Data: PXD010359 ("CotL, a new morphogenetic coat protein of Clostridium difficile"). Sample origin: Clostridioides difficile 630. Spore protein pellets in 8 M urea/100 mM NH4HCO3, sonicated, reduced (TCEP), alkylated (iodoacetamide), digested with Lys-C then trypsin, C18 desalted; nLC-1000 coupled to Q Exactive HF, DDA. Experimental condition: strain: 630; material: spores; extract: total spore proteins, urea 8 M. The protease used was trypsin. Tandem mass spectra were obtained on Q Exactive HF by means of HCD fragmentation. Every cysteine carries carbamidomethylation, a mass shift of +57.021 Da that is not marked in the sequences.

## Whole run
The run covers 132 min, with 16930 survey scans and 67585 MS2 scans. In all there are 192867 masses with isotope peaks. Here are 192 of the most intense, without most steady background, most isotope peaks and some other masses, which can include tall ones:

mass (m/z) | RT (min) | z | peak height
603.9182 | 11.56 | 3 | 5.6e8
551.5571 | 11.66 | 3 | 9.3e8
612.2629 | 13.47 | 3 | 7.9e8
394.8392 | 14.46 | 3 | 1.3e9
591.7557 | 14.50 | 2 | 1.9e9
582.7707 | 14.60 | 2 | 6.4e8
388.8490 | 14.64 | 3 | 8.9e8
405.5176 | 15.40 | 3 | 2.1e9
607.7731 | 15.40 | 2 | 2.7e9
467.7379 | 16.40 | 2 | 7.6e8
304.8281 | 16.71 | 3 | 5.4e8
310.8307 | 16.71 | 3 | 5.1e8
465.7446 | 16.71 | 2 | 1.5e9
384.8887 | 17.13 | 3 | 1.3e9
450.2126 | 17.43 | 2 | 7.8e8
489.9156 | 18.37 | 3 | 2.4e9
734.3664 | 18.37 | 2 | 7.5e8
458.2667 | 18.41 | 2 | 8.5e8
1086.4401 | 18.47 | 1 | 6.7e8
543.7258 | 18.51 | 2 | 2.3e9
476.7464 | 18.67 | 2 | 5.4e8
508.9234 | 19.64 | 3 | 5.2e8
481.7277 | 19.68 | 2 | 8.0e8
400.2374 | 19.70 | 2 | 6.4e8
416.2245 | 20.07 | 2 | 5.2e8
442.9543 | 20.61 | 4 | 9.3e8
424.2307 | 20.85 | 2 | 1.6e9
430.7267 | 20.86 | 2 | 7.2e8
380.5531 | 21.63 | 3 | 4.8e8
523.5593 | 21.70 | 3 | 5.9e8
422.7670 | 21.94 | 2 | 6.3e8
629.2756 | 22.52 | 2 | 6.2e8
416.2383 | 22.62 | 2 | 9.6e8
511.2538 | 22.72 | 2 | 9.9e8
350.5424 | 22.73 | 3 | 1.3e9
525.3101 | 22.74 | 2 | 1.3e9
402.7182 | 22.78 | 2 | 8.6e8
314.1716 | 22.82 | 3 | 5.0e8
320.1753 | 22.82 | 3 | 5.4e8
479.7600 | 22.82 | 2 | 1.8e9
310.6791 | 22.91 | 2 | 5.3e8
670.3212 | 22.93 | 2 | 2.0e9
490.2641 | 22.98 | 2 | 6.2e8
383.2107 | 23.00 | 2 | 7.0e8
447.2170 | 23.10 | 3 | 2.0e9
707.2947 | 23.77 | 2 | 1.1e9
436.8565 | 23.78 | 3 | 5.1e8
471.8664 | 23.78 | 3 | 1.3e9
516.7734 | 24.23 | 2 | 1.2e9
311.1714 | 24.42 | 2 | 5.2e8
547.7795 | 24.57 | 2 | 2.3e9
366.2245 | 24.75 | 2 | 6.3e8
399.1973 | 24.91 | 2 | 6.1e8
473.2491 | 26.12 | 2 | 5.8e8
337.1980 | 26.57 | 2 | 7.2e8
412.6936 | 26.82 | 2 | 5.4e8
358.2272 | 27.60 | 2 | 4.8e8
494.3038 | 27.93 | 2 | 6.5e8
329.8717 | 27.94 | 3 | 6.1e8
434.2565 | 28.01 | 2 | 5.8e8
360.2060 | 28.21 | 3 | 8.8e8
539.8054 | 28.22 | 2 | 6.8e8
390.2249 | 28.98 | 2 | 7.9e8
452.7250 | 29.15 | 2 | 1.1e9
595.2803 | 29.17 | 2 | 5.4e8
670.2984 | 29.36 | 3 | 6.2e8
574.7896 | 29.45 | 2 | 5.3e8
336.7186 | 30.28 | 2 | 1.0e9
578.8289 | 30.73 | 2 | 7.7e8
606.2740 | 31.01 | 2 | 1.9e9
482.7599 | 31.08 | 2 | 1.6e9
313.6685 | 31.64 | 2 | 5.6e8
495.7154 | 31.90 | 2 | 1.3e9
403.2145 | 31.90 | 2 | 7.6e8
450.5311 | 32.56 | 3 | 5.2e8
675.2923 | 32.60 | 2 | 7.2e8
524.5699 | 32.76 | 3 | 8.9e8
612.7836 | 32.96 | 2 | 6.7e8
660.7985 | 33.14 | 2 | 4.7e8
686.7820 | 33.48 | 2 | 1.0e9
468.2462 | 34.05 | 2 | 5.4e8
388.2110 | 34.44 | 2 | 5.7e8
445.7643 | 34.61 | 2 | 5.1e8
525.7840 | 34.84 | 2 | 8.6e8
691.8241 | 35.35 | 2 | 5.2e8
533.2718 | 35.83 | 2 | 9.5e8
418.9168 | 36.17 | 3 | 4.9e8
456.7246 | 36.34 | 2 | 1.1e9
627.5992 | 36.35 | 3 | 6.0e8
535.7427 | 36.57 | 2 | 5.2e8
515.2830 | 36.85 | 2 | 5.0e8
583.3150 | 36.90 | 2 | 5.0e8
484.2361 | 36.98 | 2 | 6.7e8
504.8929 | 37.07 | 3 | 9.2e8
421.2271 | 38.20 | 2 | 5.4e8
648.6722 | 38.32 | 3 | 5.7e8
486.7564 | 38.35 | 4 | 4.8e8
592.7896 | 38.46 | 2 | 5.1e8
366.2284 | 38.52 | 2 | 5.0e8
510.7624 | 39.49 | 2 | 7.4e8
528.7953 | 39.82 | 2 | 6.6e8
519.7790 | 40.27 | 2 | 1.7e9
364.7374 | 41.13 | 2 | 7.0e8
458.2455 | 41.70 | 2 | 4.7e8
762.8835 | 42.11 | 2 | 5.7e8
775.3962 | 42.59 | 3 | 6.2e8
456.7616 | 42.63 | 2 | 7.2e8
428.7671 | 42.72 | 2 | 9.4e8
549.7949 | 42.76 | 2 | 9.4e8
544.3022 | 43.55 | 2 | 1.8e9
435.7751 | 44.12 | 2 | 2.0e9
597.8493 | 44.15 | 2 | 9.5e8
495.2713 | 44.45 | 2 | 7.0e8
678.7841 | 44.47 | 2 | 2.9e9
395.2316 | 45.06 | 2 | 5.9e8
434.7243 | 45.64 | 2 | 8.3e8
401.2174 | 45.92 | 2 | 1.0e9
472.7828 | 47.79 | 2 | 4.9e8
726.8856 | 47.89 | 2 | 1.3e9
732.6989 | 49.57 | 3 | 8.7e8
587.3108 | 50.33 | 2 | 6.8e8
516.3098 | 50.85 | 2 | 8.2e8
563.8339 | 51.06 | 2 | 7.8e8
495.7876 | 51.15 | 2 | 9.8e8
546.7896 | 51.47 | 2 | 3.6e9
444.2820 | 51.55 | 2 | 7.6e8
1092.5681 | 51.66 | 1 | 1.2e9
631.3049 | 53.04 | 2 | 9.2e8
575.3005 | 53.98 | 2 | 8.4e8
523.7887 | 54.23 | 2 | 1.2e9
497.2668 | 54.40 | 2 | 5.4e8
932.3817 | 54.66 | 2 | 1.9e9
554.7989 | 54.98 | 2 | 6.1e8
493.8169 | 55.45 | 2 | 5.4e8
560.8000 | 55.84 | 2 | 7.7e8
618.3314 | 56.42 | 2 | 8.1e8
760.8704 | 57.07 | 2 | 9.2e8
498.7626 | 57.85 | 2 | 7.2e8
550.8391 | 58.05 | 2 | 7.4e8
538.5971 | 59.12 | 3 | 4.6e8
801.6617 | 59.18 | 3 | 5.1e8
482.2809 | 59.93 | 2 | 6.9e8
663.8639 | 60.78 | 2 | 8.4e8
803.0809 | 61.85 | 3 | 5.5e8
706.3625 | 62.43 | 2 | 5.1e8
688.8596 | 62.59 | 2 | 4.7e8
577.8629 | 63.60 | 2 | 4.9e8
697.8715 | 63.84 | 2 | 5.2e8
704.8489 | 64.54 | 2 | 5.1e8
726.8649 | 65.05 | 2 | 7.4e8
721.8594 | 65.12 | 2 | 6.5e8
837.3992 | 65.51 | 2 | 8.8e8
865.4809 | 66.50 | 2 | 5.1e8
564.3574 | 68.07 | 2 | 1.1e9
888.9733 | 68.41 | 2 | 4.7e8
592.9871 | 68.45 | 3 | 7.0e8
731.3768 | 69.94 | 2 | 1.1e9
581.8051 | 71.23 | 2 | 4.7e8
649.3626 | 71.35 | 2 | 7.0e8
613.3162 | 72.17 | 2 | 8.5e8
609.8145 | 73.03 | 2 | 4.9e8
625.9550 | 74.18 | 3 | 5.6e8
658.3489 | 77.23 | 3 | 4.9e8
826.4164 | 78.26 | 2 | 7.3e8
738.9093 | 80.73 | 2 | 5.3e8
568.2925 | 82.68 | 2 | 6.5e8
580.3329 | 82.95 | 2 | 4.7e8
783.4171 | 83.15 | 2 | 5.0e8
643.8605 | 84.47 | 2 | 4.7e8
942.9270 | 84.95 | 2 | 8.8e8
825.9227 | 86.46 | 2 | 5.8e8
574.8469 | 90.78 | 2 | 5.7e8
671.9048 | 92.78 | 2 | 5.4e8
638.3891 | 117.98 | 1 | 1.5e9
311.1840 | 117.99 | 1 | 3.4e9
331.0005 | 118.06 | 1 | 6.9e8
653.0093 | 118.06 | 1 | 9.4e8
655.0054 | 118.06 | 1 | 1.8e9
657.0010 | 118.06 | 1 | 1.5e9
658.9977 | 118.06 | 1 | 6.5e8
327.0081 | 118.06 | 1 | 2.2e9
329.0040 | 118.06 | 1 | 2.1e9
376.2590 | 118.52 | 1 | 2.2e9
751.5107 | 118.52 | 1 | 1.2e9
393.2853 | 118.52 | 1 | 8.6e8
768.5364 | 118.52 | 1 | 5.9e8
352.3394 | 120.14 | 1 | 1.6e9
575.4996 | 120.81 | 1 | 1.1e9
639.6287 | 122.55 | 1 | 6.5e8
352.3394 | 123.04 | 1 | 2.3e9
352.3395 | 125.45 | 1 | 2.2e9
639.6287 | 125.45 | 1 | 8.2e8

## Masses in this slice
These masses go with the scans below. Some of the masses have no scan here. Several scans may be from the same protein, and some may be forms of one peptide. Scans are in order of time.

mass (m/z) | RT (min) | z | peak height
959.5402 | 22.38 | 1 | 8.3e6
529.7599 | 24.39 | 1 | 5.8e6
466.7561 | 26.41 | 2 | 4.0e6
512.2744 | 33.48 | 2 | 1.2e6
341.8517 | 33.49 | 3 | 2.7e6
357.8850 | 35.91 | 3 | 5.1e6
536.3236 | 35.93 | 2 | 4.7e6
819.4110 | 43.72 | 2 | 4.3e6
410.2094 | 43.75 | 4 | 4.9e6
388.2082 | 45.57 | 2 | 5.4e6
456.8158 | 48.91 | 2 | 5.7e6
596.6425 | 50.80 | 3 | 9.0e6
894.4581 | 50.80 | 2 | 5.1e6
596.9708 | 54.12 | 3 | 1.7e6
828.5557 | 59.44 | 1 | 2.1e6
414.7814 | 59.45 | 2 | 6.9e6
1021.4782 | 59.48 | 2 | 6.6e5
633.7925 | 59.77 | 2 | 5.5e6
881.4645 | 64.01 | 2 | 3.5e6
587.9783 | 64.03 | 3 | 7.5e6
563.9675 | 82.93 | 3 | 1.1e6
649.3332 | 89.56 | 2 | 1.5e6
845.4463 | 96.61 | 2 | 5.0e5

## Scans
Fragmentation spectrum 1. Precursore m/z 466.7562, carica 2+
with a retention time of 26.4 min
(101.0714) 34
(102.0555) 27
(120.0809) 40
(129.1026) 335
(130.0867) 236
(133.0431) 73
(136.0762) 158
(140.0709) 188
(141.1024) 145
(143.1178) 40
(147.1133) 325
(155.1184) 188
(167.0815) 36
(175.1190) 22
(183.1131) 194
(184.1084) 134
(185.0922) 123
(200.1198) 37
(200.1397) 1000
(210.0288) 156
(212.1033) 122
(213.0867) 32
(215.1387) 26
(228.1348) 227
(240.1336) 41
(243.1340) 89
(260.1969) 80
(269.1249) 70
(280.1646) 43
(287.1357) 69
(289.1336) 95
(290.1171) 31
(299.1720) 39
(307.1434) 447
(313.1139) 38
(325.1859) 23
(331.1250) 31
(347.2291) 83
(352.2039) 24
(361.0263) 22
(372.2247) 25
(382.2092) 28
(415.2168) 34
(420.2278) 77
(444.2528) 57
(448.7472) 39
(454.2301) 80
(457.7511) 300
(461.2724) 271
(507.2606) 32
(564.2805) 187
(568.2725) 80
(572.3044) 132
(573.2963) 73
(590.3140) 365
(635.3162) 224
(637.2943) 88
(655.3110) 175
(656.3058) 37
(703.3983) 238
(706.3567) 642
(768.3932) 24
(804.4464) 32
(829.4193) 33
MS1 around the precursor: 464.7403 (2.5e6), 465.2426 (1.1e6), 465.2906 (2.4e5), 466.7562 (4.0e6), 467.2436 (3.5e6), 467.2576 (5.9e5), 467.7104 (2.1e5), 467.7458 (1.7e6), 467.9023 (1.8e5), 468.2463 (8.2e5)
Proposed sequence: QTLENSLK
Conf.: 99%
Source protein: Arginine--tRNA ligase (argS, Q189Q7)
Identified fragments: 101.07 [a(1)+], 102.06 [Imm-E], 129.10 [y(1)-H2O+], 130.09 [y(1)-NH3+], 147.11 [y(1)+], 212.10 [b(2)-H2O+], 213.09 [b(2)-NH3+], 260.20 [y(2)+], 313.11 [internal ENS-H2O], 325.19 [b(3)-H2O+], 331.13 [internal ENS], 347.23 [y(3)+], 352.20 [y(6)++], 454.23 [b(4)-H2O+], 457.75 [parent-H2O++], 461.27 [y(4)+], 568.27 [b(5)-H2O+], 572.30 [y(5)-H2O+], 590.31 [y(5)+], 655.31 [b(6)-H2O+], 703.40 [y(6)+], 768.39 [b(7)-H2O+], 804.45 [y(7)+]
Likely co-fragmented peptide: NIAAGSICK [z=2] - 228.13 [b(2)+], 299.17 [b(3)+], 307.14 [y(2)+], 420.23 [y(3)+], 507.26 [y(4)+], 564.28 [y(5)+], 635.32 [y(6)+], 706.36 [y(7)+]

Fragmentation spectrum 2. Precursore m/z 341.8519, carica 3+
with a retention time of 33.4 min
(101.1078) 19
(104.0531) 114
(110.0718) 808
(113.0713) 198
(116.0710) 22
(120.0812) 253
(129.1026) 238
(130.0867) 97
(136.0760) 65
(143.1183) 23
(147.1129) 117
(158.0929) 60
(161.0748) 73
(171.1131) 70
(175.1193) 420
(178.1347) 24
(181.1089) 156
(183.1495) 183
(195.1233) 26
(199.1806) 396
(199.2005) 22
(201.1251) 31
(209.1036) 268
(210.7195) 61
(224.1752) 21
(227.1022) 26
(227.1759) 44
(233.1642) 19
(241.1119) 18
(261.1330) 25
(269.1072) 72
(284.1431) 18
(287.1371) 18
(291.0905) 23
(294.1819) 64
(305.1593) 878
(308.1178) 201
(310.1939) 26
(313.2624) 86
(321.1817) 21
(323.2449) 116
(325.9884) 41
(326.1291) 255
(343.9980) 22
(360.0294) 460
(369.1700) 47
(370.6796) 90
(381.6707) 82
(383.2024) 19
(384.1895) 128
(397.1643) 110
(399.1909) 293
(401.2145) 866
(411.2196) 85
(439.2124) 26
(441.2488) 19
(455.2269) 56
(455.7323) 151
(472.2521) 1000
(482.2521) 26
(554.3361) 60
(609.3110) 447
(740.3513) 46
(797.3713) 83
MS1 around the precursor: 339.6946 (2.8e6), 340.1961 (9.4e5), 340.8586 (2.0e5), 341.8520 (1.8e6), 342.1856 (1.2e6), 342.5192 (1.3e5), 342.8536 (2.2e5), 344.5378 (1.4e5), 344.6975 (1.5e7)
Proposed sequence: LLGMHAPER
Conf.: 99%
Source protein: Arginine--tRNA ligase (argS, Q189Q7)
Identified fragments: 104.05 [Imm-M], 110.07 [Imm-H], 143.12 [internal LG-CO], 158.09 [y(1)-NH3+], 171.11 [internal LG], 175.12 [y(1)+], 181.11 [internal HA-CO], 199.18 [a(2)+], 209.10 [internal HA], 227.10 [internal PE], 227.18 [b(2)+], 241.11 [internal MH-CO], 269.11 [internal MH], 287.14 [y(2)-NH3+], 305.16 [y(5)++], 326.13 [internal GMH], 370.68 [y(6)++], 383.20 [y(3)-H2O+], 384.19 [y(3)-NH3+], 397.16 [internal GMHA], 399.19 [y(7)++], 401.21 [y(3)+], 439.21 [internal LGMH], 455.23 [y(4)-NH3+], 455.73 [y(8)++], 472.25 [y(4)+], 609.31 [y(5)+], 740.35 [y(6)+], 797.37 [y(7)+]

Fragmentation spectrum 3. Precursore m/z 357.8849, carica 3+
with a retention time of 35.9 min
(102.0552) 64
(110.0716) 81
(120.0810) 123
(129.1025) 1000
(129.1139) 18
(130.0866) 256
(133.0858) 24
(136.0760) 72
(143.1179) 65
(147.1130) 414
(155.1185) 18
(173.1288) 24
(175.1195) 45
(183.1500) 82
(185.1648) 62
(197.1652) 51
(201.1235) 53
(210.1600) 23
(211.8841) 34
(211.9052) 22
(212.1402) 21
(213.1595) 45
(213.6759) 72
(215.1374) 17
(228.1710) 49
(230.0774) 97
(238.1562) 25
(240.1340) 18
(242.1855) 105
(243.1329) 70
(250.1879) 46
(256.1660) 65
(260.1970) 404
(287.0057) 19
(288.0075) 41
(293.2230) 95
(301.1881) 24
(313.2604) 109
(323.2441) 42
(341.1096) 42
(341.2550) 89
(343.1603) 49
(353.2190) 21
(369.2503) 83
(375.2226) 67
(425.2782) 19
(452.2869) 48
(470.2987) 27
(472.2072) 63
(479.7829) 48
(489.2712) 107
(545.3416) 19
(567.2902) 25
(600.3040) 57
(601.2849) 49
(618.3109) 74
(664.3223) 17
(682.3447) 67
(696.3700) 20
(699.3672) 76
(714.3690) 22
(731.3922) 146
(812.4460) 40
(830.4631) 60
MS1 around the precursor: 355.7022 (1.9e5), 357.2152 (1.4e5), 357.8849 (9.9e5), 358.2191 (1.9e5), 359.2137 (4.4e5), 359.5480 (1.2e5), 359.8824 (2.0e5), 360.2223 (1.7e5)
Proposed sequence: IKVLENDIK
Conf.: 99%
Source protein: Acetyl-coenzyme A carboxylase carboxyl transferase subunit alpha (accA, Q187P7)
Identified fragments: 102.06 [Imm-E], 129.10 [y(1)-H2O+], 130.09 [y(1)-NH3+], 147.11 [y(1)+], 242.19 [b(2)+], 260.20 [y(2)+], 313.26 [a(3)+], 323.24 [b(3)-H2O+], 341.26 [b(3)+], 343.16 [internal NDI], 375.22 [y(3)+], 470.30 [internal KVLE], 472.21 [internal LEND], 479.78 [y(8)++], 489.27 [y(4)+], 600.30 [y(5)-H2O+], 601.28 [y(5)-NH3+], 618.31 [y(5)+], 714.37 [y(6)-NH3+], 731.39 [y(6)+], 812.45 [b(7)+], 830.46 [y(7)+]

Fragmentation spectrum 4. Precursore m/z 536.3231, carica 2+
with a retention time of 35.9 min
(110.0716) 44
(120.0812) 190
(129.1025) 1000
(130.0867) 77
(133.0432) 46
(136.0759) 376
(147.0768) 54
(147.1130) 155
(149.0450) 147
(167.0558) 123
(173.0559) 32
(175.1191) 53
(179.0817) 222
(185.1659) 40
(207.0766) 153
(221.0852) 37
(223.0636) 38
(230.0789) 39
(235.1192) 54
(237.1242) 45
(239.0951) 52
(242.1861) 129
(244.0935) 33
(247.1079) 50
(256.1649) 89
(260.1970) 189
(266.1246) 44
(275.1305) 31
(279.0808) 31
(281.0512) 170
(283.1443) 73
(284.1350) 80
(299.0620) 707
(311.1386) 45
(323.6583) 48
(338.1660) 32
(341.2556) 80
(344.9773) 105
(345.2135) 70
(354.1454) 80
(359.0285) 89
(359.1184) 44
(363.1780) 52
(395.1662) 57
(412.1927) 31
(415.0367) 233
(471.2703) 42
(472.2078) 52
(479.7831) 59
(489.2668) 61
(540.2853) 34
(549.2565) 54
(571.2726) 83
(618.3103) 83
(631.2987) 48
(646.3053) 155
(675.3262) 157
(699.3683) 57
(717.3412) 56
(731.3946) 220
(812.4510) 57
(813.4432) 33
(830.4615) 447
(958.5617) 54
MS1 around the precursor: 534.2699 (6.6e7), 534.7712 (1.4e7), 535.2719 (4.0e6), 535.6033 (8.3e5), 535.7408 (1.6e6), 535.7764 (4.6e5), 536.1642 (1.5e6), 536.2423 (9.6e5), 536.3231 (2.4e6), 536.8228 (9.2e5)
Same neutral mass as scan 3, at another charge and at about the same time. The peaks in common include that scan's b(7)+, y(1)+, y(2)+, y(4)+, y(5)+, y(6)+, y(7)+ and y(8)++.
Proposed sequence: IKVLENDIK
Conf.: 99%
Source protein: Acetyl-coenzyme A carboxylase carboxyl transferase subunit alpha (accA, Q187P7)
Identified fragments: 129.10 [y(1)-H2O+], 130.09 [y(1)-NH3+], 147.11 [y(1)+], 242.19 [b(2)+], 260.20 [y(2)+], 341.26 [b(3)+], 359.12 [internal END], 471.27 [y(8)-NH3++], 472.21 [internal LEND], 479.78 [y(8)++], 489.27 [y(4)+], 618.31 [y(5)+], 731.39 [y(6)+], 812.45 [b(7)+], 813.44 [y(7)-NH3+], 830.46 [y(7)+], 958.56 [y(8)+]

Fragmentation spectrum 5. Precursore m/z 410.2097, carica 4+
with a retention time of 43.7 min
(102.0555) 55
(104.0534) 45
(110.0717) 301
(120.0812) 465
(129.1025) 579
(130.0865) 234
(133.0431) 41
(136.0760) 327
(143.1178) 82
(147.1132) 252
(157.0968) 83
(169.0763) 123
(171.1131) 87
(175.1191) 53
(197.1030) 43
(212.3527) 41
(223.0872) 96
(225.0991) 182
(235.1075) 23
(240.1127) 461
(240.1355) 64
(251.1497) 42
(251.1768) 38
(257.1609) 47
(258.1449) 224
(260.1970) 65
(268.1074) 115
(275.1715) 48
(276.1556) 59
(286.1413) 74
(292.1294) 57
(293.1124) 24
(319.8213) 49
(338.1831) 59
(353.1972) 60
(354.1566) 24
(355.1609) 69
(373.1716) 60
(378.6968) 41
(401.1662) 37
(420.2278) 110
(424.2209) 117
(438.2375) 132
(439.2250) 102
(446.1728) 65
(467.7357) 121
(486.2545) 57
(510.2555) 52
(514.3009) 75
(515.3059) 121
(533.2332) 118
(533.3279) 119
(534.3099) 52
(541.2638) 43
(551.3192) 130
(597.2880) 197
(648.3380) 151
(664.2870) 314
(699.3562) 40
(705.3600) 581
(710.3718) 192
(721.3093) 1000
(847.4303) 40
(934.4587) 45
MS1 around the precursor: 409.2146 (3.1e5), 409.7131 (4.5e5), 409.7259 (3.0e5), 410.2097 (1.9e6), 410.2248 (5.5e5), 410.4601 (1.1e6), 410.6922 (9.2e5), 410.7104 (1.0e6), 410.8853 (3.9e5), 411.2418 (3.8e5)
Proposed sequence: LKEDAFSHLSAYEK
Conf.: 99%
Source protein: Acetyl-coenzyme A carboxylase carboxyl transferase subunit alpha (accA, Q187P7)
Identified fragments: 102.06 [Imm-E], 110.07 [Imm-H], 120.08 [Imm-F], 129.10 [y(1)-H2O+], 130.09 [y(1)-NH3+], 136.08 [Imm-Y], 147.11 [y(1)+], 258.14 [y(2)-H2O+], 276.16 [y(2)+], 338.18 [internal SHL], 355.16 [internal KED-H2O], 373.17 [internal KED], 424.22 [y(7)++], 439.23 [y(3)+], 467.74 [y(8)++], 486.25 [b(4)+], 510.26 [y(4)+], 541.26 [y(9)++], 597.29 [y(5)+], 710.37 [y(6)+], 847.43 [y(7)+], 934.46 [y(8)+]
Likely co-fragmented peptide: LGDICLK [z=2] - 171.11 [b(2)+], 260.20 [y(2)+], 286.14 [b(3)+], 420.23 [y(3)+], 648.34 [y(5)+], 705.36 [y(6)+]

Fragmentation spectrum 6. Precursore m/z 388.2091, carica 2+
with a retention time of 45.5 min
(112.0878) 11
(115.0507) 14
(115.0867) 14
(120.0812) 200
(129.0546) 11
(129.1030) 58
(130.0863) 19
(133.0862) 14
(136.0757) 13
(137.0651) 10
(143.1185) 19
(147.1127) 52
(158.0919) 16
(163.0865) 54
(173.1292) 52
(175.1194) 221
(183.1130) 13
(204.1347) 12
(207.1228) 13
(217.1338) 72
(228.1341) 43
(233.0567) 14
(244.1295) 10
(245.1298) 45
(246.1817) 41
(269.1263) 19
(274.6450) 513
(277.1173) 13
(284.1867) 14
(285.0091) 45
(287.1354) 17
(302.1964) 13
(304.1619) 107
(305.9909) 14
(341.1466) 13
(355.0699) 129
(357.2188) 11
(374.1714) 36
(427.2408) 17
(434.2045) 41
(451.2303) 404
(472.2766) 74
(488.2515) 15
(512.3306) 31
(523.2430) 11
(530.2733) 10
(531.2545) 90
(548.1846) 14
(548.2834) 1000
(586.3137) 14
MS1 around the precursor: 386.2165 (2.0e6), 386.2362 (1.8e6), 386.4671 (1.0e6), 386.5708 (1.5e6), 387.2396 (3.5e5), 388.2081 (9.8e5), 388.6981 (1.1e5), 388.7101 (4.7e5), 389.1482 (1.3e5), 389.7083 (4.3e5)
Proposed sequence: GGLPFER
Conf.: 90%
Source protein: Proline reductase PrdD (prdD, Q17ZY7)
Identified fragments: 112.09 [Imm-R-NH3], 115.05 [b(2)+], 120.08 [Imm-F], 158.09 [y(1)-NH3+], 175.12 [y(1)+], 217.13 [internal PF-CO], 228.13 [b(3)+], 245.13 [internal PF], 274.65 [y(4)++], 277.12 [internal FE], 287.14 [y(2)-NH3+], 304.16 [y(2)+], 374.17 [internal PFE], 434.20 [y(3)-NH3+], 451.23 [y(3)+], 530.27 [y(4)-H2O+], 531.25 [y(4)-NH3+], 548.28 [y(4)+]

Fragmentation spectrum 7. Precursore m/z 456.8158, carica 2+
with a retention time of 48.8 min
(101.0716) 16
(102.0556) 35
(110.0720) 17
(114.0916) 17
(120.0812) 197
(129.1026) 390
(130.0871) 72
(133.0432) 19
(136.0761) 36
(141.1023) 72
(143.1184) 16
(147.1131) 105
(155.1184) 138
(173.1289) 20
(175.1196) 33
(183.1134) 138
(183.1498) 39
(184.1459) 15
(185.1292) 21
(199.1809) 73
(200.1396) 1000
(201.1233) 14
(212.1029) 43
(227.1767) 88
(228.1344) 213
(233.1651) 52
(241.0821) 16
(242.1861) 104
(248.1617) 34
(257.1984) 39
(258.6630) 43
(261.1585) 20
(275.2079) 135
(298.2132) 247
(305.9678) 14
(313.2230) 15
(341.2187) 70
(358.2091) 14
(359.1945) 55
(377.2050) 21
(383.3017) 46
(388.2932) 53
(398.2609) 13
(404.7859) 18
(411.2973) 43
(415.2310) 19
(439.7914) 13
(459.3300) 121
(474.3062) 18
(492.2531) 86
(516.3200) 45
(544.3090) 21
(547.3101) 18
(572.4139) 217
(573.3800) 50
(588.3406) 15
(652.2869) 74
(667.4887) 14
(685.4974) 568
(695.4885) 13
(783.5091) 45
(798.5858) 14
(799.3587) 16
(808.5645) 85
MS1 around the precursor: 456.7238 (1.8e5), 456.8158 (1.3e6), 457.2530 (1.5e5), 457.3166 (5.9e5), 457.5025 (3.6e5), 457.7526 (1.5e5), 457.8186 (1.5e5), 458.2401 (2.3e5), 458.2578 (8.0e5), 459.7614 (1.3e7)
Proposed sequence: NILLALKK
Conf.: 99%
Source protein: Arginine--tRNA ligase (argS, Q189Q7)
Identified fragments: 129.10 [y(1)-H2O+], 130.09 [y(1)-NH3+], 147.11 [y(1)+], 185.13 [internal LA], 199.18 [internal IL-CO], 200.14 [a(2)+], 227.18 [internal IL], 228.13 [b(2)+], 242.19 [internal LK], 257.20 [y(2)-H2O+], 275.21 [y(2)+], 298.21 [internal LLA], 313.22 [a(3)+], 341.22 [b(3)+], 388.29 [y(3)+], 411.30 [internal ILLA], 459.33 [y(4)+], 572.41 [y(5)+], 685.50 [y(6)+], 798.59 [y(7)+]

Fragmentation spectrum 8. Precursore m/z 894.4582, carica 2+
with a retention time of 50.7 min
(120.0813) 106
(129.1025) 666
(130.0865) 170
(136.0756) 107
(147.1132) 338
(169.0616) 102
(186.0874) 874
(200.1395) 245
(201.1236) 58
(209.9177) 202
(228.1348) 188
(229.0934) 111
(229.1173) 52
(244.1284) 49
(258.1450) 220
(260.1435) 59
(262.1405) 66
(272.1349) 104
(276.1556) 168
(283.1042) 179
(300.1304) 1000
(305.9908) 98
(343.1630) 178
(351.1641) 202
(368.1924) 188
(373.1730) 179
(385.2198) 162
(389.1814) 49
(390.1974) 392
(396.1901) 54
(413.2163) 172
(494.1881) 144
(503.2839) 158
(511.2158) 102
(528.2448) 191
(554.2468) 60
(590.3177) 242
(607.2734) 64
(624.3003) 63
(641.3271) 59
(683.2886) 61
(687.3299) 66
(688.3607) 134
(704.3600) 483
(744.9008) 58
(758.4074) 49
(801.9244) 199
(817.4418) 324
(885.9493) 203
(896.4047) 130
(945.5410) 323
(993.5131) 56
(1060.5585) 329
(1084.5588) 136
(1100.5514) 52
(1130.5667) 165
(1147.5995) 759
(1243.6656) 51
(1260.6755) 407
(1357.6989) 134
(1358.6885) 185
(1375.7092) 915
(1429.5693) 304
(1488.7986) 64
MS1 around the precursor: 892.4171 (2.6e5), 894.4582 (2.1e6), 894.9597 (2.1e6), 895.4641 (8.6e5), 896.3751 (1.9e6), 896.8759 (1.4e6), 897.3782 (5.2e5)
Proposed sequence: ANNIDLSDKINSLNEK
Conf.: 99%
Source protein: Acetyl-coenzyme A carboxylase carboxyl transferase subunit alpha (accA, Q187P7)
Identified fragments: 129.10 [y(1)-H2O+], 130.09 [y(1)-NH3+], 147.11 [y(1)+], 169.06 [b(2)-NH3+], 186.09 [b(2)+], 200.14 [internal NI-CO], 201.12 [internal LS], 228.13 [internal NI], 229.09 [internal NN], 229.12 [internal ID], 244.13 [internal DK], 258.15 [y(2)-H2O+], 272.13 [a(3)+], 276.16 [y(2)+], 283.10 [b(3)-NH3+], 300.13 [b(3)+], 343.16 [internal NID], 373.17 [y(3)-NH3+], 385.22 [a(4)+], 390.20 [y(3)+], 396.19 [b(4)-NH3+], 413.22 [b(4)+], 503.28 [y(4)+], 511.22 [b(5)-NH3+], 528.24 [b(5)+], 590.32 [y(5)+], 624.30 [b(6)-NH3+], 641.33 [b(6)+], 687.33 [y(6)-NH3+], 688.36 [y(12)++], 704.36 [y(6)+], 744.90 [y(13)++], 801.92 [y(14)++], 817.44 [y(7)+], 885.95 [parent-NH3++], 945.54 [y(8)+], 1060.56 [y(9)+], 1084.56 [b(10)+], 1130.57 [y(10)-NH3+], 1147.60 [y(10)+], 1243.67 [y(11)-NH3+], 1260.68 [y(11)+], 1357.70 [y(12)-H2O+], 1358.69 [y(12)-NH3+], 1375.71 [y(12)+], 1488.80 [y(13)+]

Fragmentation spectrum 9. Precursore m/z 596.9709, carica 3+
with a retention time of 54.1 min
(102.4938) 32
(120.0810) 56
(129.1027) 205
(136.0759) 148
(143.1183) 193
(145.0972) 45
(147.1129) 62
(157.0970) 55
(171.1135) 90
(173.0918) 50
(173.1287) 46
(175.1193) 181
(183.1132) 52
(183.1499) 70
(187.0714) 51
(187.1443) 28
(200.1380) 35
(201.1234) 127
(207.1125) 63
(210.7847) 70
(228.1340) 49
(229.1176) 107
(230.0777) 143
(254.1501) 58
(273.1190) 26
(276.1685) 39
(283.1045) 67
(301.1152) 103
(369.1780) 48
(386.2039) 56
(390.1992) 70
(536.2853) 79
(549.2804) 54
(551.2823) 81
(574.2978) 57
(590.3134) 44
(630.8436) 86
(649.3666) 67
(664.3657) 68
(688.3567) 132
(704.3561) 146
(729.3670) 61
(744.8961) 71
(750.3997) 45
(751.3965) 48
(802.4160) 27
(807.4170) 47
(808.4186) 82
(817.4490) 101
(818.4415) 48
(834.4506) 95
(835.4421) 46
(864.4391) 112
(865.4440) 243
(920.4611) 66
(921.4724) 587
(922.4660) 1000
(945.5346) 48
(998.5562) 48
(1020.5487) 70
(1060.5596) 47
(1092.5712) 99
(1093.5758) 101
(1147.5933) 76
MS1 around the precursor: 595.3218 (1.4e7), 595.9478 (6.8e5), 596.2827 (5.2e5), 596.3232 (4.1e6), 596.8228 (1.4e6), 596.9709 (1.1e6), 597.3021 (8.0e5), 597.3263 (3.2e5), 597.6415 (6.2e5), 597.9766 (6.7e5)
Compared with scan 8, the neutral mass is about 0.99 Da heavier. The peaks in common include scan 8's y(5)+, y(6)+, y(7)+, y(8)+, y(9)+, y(10)+, y(12)++ and y(13)++. Shifted by that mass: that scan's b(2)+ to 187.07, b(3)+ to 301.12.
Proposed sequence: AN[Deamidated]NIDLSDKINSLNEK
Conf.: 80%
Runners-up: ANN[Deamidated]IDLSDKINSLNEK (prob. 10%)
Source protein: Acetyl-coenzyme A carboxylase carboxyl transferase subunit alpha (accA, Q187P7)
Identified fragments (top candidate): 129.10 [y(1)-H2O+], 147.11 [y(1)+], 187.07 [b(2)+], 273.12 [a(3)+], 283.10 [b(3)-H2O+], 301.12 [b(3)+], 390.20 [y(3)+], 574.30 [y(10)++], 590.31 [y(5)+], 630.84 [y(11)++], 688.36 [y(12)++], 704.36 [y(6)+], 744.90 [y(13)++], 817.45 [y(7)+], 945.53 [y(8)+], 1060.56 [y(9)+], 1147.59 [y(10)+]

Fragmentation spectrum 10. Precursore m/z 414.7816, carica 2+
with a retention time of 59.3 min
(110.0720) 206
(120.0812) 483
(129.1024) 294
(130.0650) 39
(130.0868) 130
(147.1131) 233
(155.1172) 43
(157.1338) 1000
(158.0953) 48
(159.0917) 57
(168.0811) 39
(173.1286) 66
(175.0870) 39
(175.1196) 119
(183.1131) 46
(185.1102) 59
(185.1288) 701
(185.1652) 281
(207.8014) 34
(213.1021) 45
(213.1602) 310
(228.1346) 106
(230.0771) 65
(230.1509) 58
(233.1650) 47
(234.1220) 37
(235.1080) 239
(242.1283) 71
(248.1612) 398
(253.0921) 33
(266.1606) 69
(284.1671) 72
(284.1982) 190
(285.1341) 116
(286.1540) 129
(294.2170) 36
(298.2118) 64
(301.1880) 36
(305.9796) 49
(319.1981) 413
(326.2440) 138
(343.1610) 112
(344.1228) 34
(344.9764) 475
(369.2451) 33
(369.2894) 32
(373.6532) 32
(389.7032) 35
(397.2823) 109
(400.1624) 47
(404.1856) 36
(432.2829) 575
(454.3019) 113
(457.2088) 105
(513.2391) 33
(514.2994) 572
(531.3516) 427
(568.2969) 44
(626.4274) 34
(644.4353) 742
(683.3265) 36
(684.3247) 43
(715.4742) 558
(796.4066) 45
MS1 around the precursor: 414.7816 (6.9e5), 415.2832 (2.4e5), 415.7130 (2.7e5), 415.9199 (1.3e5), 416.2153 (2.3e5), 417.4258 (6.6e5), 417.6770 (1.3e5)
Proposed sequence: LALVLATK
Conf.: 99%
Source protein: Arginine--tRNA ligase (argS, Q189Q7)
Identified fragments: 129.10 [y(1)-H2O+], 130.09 [y(1)-NH3+], 147.11 [y(1)+], 157.13 [a(2)+], 185.13 [b(2)+], 185.17 [internal LV-CO], 213.16 [internal LV], 230.15 [y(2)-H2O+], 248.16 [y(2)+], 284.20 [internal ALV], 298.21 [b(3)+], 301.19 [y(3)-H2O+], 319.20 [y(3)+], 326.24 [internal LVL], 369.29 [a(4)+], 397.28 [b(4)+], 432.28 [y(4)+], 531.35 [y(5)+], 626.43 [y(6)-H2O+], 644.44 [y(6)+], 715.47 [y(7)+]

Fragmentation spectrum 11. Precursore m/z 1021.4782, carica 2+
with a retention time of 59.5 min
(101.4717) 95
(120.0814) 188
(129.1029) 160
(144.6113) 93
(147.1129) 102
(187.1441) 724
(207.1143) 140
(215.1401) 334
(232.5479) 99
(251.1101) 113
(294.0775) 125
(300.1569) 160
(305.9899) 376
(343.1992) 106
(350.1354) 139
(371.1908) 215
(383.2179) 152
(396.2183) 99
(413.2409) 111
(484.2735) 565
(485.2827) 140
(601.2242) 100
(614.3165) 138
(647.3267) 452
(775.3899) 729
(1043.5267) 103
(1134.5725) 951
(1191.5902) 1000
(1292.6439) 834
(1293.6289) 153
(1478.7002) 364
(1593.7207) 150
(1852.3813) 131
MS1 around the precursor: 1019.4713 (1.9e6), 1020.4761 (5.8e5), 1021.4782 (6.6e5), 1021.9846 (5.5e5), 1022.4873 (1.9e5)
Proposed sequence: TLSFDGETGPYVQYTHAR
Conf.: 90%
Source protein: Arginine--tRNA ligase (argS, Q189Q7)
Identified fragments: 120.08 [Imm-F], 187.14 [a(2)+], 215.14 [b(2)+], 350.14 [internal SFD], 383.22 [y(3)+], 647.33 [y(5)+], 775.39 [y(6)+], 1134.57 [y(9)+], 1191.59 [y(10)+], 1292.64 [y(11)+], 1478.70 [y(13)+], 1593.72 [y(14)+]

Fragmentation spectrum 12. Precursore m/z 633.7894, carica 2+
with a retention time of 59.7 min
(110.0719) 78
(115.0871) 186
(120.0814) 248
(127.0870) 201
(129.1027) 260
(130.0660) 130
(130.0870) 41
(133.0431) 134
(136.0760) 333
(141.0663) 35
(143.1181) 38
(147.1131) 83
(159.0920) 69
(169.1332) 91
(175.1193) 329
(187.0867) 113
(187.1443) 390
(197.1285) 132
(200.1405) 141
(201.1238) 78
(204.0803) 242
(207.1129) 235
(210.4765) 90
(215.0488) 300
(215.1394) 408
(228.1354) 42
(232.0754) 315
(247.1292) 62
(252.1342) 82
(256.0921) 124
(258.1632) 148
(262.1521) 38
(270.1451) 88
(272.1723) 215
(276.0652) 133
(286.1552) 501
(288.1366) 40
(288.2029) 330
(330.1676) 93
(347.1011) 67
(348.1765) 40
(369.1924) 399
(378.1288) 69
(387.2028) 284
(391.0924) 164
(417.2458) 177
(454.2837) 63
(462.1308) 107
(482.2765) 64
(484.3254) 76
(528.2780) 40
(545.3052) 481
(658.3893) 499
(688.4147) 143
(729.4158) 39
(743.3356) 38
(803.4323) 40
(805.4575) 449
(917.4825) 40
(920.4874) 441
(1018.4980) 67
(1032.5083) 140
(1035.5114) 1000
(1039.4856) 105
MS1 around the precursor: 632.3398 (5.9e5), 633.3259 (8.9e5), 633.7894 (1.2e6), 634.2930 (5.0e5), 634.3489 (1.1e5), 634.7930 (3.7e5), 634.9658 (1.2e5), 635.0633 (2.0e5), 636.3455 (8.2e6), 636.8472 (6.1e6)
Proposed sequence: ACDDFIQEIR
Conf.: 90%
Source protein: Proline reductase PrdD (prdD, Q17ZY7)
Identified fragments: 120.08 [Imm-F], 133.04 [Imm-C(cam)], 175.12 [y(1)+], 204.08 [a(2)+], 232.08 [b(2)+], 276.07 [internal CD], 288.20 [y(2)+], 347.10 [b(3)+], 378.13 [internal DDF], 391.09 [internal CDD], 417.25 [y(3)+], 462.13 [b(4)+], 528.28 [y(4)-NH3+], 545.31 [y(4)+], 658.39 [y(5)+], 805.46 [y(6)+], 920.49 [y(7)+], 1035.51 [y(8)+]

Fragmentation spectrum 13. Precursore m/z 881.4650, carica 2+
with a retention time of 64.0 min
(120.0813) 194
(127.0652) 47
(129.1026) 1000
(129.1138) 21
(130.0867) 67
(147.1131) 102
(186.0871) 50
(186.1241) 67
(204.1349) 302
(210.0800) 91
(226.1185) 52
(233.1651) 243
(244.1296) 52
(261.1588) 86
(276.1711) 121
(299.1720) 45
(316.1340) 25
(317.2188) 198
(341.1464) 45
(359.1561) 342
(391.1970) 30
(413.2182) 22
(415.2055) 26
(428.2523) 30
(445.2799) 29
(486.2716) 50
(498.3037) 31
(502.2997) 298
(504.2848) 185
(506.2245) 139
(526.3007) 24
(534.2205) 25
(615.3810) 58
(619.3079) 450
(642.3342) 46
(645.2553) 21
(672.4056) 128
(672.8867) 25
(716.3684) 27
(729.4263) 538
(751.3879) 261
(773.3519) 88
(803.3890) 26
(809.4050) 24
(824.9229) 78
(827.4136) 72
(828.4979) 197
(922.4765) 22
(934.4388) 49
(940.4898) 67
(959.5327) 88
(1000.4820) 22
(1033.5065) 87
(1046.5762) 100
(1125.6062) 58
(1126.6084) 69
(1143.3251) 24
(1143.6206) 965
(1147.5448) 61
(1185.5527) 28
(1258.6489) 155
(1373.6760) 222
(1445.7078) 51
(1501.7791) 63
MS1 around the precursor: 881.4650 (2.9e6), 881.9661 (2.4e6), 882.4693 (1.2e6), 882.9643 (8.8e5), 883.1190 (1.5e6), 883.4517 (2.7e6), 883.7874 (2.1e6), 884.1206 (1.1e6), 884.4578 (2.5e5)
Proposed sequence: LFKDDPSMVGGIGQIGK
Conf.: 99%
Source protein: Acetyl-coenzyme A carboxylase carboxyl transferase subunit alpha (accA, Q187P7)
Identified fragments: 120.08 [Imm-F], 129.10 [y(1)-H2O+], 130.09 [y(1)-NH3+], 147.11 [y(1)+], 186.09 [internal GQ], 186.12 [y(2)-H2O+], 204.13 [y(2)+], 233.17 [a(2)+], 244.13 [internal KD], 261.16 [b(2)+], 276.17 [internal FK], 299.17 [internal IGQ], 316.13 [internal PSM], 317.22 [y(3)+], 359.16 [internal KDD], 391.20 [internal FKD], 428.25 [y(4)-NH3+], 445.28 [y(4)+], 486.27 [b(4)-H2O+], 502.30 [y(5)+], 504.28 [b(4)+], 506.22 [internal FKDD], 615.38 [y(6)+], 619.31 [b(5)+], 672.41 [y(7)+], 716.37 [b(6)+], 729.43 [y(8)+], 751.39 [y(15)++], 803.39 [b(7)+], 824.92 [y(16)++], 828.50 [y(9)+], 934.44 [b(8)+], 959.53 [y(10)+], 1033.51 [b(9)+], 1046.58 [y(11)+], 1125.61 [y(12)-H2O+], 1126.61 [y(12)-NH3+], 1143.62 [y(12)+], 1147.54 [b(11)+], 1258.65 [y(13)+], 1373.68 [y(14)+], 1445.71 [b(14)+], 1501.78 [y(15)+]

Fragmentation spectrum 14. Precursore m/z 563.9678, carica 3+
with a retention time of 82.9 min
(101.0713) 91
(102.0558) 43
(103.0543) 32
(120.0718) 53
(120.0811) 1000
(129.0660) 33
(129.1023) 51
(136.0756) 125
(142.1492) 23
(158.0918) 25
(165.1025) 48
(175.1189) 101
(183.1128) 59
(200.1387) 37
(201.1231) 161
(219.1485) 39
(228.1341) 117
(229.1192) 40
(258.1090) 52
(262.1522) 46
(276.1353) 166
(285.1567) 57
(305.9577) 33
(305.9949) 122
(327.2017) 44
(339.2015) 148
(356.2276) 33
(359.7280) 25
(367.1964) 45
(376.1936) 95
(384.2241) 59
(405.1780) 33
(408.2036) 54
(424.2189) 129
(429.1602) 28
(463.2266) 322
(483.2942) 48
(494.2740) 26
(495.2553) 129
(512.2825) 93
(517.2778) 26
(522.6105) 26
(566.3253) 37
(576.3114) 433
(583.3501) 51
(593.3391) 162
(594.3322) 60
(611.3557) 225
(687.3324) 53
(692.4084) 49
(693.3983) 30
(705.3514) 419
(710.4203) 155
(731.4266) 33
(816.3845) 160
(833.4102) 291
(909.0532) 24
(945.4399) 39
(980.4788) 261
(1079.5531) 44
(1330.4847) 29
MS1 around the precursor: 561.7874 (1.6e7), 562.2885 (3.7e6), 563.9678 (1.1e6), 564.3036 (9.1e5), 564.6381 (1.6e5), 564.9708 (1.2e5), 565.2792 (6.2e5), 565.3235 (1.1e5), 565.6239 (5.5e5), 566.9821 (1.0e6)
Proposed sequence: QVGVGAVVFQELSNSR
Conf.: 99%
Source protein: Arginine--tRNA ligase (argS, Q189Q7)
Identified fragments: 101.07 [a(1)+], 102.06 [Imm-E], 120.08 [Imm-F], 129.07 [internal GA], 158.09 [y(1)-NH3+], 175.12 [y(1)+], 183.11 [internal LS-H2O], 200.14 [a(2)+], 201.12 [internal LS], 228.13 [b(2)+], 258.11 [internal QE], 262.15 [y(2)+], 276.14 [internal FQ], 285.16 [b(3)+], 327.20 [internal VGAV], 356.23 [a(4)+], 367.20 [b(4)-NH3+], 376.19 [y(3)+], 384.22 [b(4)+], 405.18 [internal FQE], 408.20 [y(7)-H2O++], 424.22 [b(5)-NH3+], 463.23 [y(4)+], 494.27 [b(6)-H2O+], 495.26 [b(6)-NH3+], 512.28 [b(6)+], 576.31 [y(5)+], 593.34 [b(7)-H2O+], 611.36 [b(7)+], 692.41 [b(8)-H2O+], 693.40 [b(8)-NH3+], 705.35 [y(6)+], 710.42 [b(8)+], 816.38 [y(7)-NH3+], 833.41 [y(7)+], 980.48 [y(8)+], 1079.55 [y(9)+]

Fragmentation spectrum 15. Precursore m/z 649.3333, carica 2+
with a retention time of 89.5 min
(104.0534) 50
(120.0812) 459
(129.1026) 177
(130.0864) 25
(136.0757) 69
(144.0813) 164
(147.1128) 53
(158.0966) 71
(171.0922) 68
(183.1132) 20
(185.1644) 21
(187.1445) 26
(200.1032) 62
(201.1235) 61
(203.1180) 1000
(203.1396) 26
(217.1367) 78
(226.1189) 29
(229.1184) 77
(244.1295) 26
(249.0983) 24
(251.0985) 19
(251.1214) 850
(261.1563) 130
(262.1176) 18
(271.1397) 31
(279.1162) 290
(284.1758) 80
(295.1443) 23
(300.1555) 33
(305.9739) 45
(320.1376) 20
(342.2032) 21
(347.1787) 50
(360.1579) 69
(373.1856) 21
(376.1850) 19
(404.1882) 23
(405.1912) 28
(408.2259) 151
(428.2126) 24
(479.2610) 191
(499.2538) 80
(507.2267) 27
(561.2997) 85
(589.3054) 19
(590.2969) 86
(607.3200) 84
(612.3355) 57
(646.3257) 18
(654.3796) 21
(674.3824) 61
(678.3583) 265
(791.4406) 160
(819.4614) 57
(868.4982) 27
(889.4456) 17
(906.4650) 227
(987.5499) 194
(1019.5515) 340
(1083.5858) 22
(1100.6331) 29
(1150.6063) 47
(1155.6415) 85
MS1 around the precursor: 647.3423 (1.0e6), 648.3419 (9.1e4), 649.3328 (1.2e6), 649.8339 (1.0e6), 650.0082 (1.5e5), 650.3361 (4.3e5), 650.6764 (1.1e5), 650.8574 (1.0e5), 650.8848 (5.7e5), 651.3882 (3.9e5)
Proposed sequence: FMLDLAQAFNK
Conf.: 99%
Source protein: Arginine--tRNA ligase (argS, Q189Q7)
Identified fragments: 104.05 [Imm-M], 120.08 [Imm-F], 129.10 [y(1)-H2O+], 130.09 [y(1)-NH3+], 147.11 [y(1)+], 200.10 [internal AQ], 201.12 [internal LD-CO], 229.12 [internal LD], 244.13 [y(2)-NH3+], 251.12 [a(2)+], 261.16 [y(2)+], 262.12 [internal FN], 271.14 [internal AQA], 279.12 [b(2)+], 300.16 [internal DLA], 342.20 [internal LDL], 360.16 [internal MLD], 408.23 [y(3)+], 428.21 [internal DLAQ], 479.26 [y(4)+], 507.23 [b(4)+], 590.30 [y(5)-NH3+], 607.32 [y(5)+], 678.36 [y(6)+], 791.44 [y(7)+], 889.45 [y(8)-NH3+], 906.47 [y(8)+], 1019.55 [y(9)+]

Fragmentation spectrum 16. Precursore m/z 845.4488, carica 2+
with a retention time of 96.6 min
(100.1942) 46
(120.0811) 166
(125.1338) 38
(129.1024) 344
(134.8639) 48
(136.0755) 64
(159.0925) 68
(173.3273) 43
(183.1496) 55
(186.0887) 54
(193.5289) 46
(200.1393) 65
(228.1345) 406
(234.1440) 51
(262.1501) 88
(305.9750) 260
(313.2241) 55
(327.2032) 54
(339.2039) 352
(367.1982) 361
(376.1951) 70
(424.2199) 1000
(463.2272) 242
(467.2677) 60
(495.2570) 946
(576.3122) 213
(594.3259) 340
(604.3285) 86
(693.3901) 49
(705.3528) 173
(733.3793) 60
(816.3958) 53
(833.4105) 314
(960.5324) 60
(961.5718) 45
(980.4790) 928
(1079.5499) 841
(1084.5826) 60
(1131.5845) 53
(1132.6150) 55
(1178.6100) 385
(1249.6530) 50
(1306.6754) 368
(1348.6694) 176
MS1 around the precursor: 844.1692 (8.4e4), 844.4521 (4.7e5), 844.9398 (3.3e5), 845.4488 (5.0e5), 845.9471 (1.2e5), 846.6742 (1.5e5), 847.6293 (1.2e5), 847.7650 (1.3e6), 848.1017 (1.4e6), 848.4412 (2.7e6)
The same neutral mass as scan 14, in a different charge state, but 14 min later. The peaks in common include scan 14's y(2)+, y(3)+, y(4)+, y(5)+, y(6)+, y(7)+, y(8)+ and y(9)+.
Proposed sequence: QVGVGAVVFQELSNSR
Conf.: 99%
Source protein: Arginine--tRNA ligase (argS, Q189Q7)
Identified fragments: 120.08 [Imm-F], 200.14 [a(2)+], 228.13 [b(2)+], 262.15 [y(2)+], 327.20 [internal VGAV], 367.20 [b(4)-NH3+], 376.20 [y(3)+], 424.22 [b(5)-NH3+], 463.23 [y(4)+], 495.26 [b(6)-NH3+], 576.31 [y(5)+], 594.33 [b(7)-NH3+], 693.39 [b(8)-NH3+], 705.35 [y(6)+], 833.41 [y(7)+], 980.48 [y(8)+], 1079.55 [y(9)+], 1178.61 [y(10)+], 1249.65 [y(11)+], 1306.68 [y(12)+]

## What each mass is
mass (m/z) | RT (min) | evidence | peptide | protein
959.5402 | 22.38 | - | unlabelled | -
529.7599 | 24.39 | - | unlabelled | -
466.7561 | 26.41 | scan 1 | QTLENSLK | argS
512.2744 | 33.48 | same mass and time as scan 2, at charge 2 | LLGMHAPER | argS
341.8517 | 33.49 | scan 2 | LLGMHAPER | argS
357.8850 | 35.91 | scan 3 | IKVLENDIK | accA
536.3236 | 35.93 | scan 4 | IKVLENDIK | accA
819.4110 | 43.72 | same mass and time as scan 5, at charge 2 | LKEDAFSHLSAYEK | accA
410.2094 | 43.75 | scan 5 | LKEDAFSHLSAYEK | accA
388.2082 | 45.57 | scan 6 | GGLPFER | prdD
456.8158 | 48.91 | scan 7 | NILLALKK | argS
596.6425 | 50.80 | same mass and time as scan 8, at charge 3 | ANNIDLSDKINSLNEK | accA
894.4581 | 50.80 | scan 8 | ANNIDLSDKINSLNEK | accA
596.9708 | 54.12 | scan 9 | AN[Deamidated]NIDLSDKINSLNEK (uncertain) | accA
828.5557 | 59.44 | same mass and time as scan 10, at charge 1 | LALVLATK | argS
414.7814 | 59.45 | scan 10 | LALVLATK | argS
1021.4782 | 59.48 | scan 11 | TLSFDGETGPYVQYTHAR | argS
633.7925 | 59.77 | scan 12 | ACDDFIQEIR | prdD
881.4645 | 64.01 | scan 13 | LFKDDPSMVGGIGQIGK | accA
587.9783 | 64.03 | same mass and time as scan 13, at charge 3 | LFKDDPSMVGGIGQIGK | accA
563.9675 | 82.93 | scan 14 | QVGVGAVVFQELSNSR | argS
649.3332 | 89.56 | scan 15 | FMLDLAQAFNK | argS
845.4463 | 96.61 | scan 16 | QVGVGAVVFQELSNSR | argS

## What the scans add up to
- Scans 1, 2, 7, 10, 11, 14, 15 and 16: 7 peptides of Arginine--tRNA ligase (argS, Q189Q7). These scans cover residues 414-429, 440-457, 496-503, 512-522 and 541-565 of its 566 residues.
- Scans 3, 4, 5, 8, 9 and 13: 4 peptides of Acetyl-coenzyme A carboxylase carboxyl transferase subunit alpha (accA, Q187P7). These scans cover residues 9-17, 25-40, 44-57 and 88-104 of its 314 residues.
- Scans 6 and 12: 2 peptides of Proline reductase PrdD (prdD, Q17ZY7). These scans cover residues 145-151 and 160-169 of its 252 residues.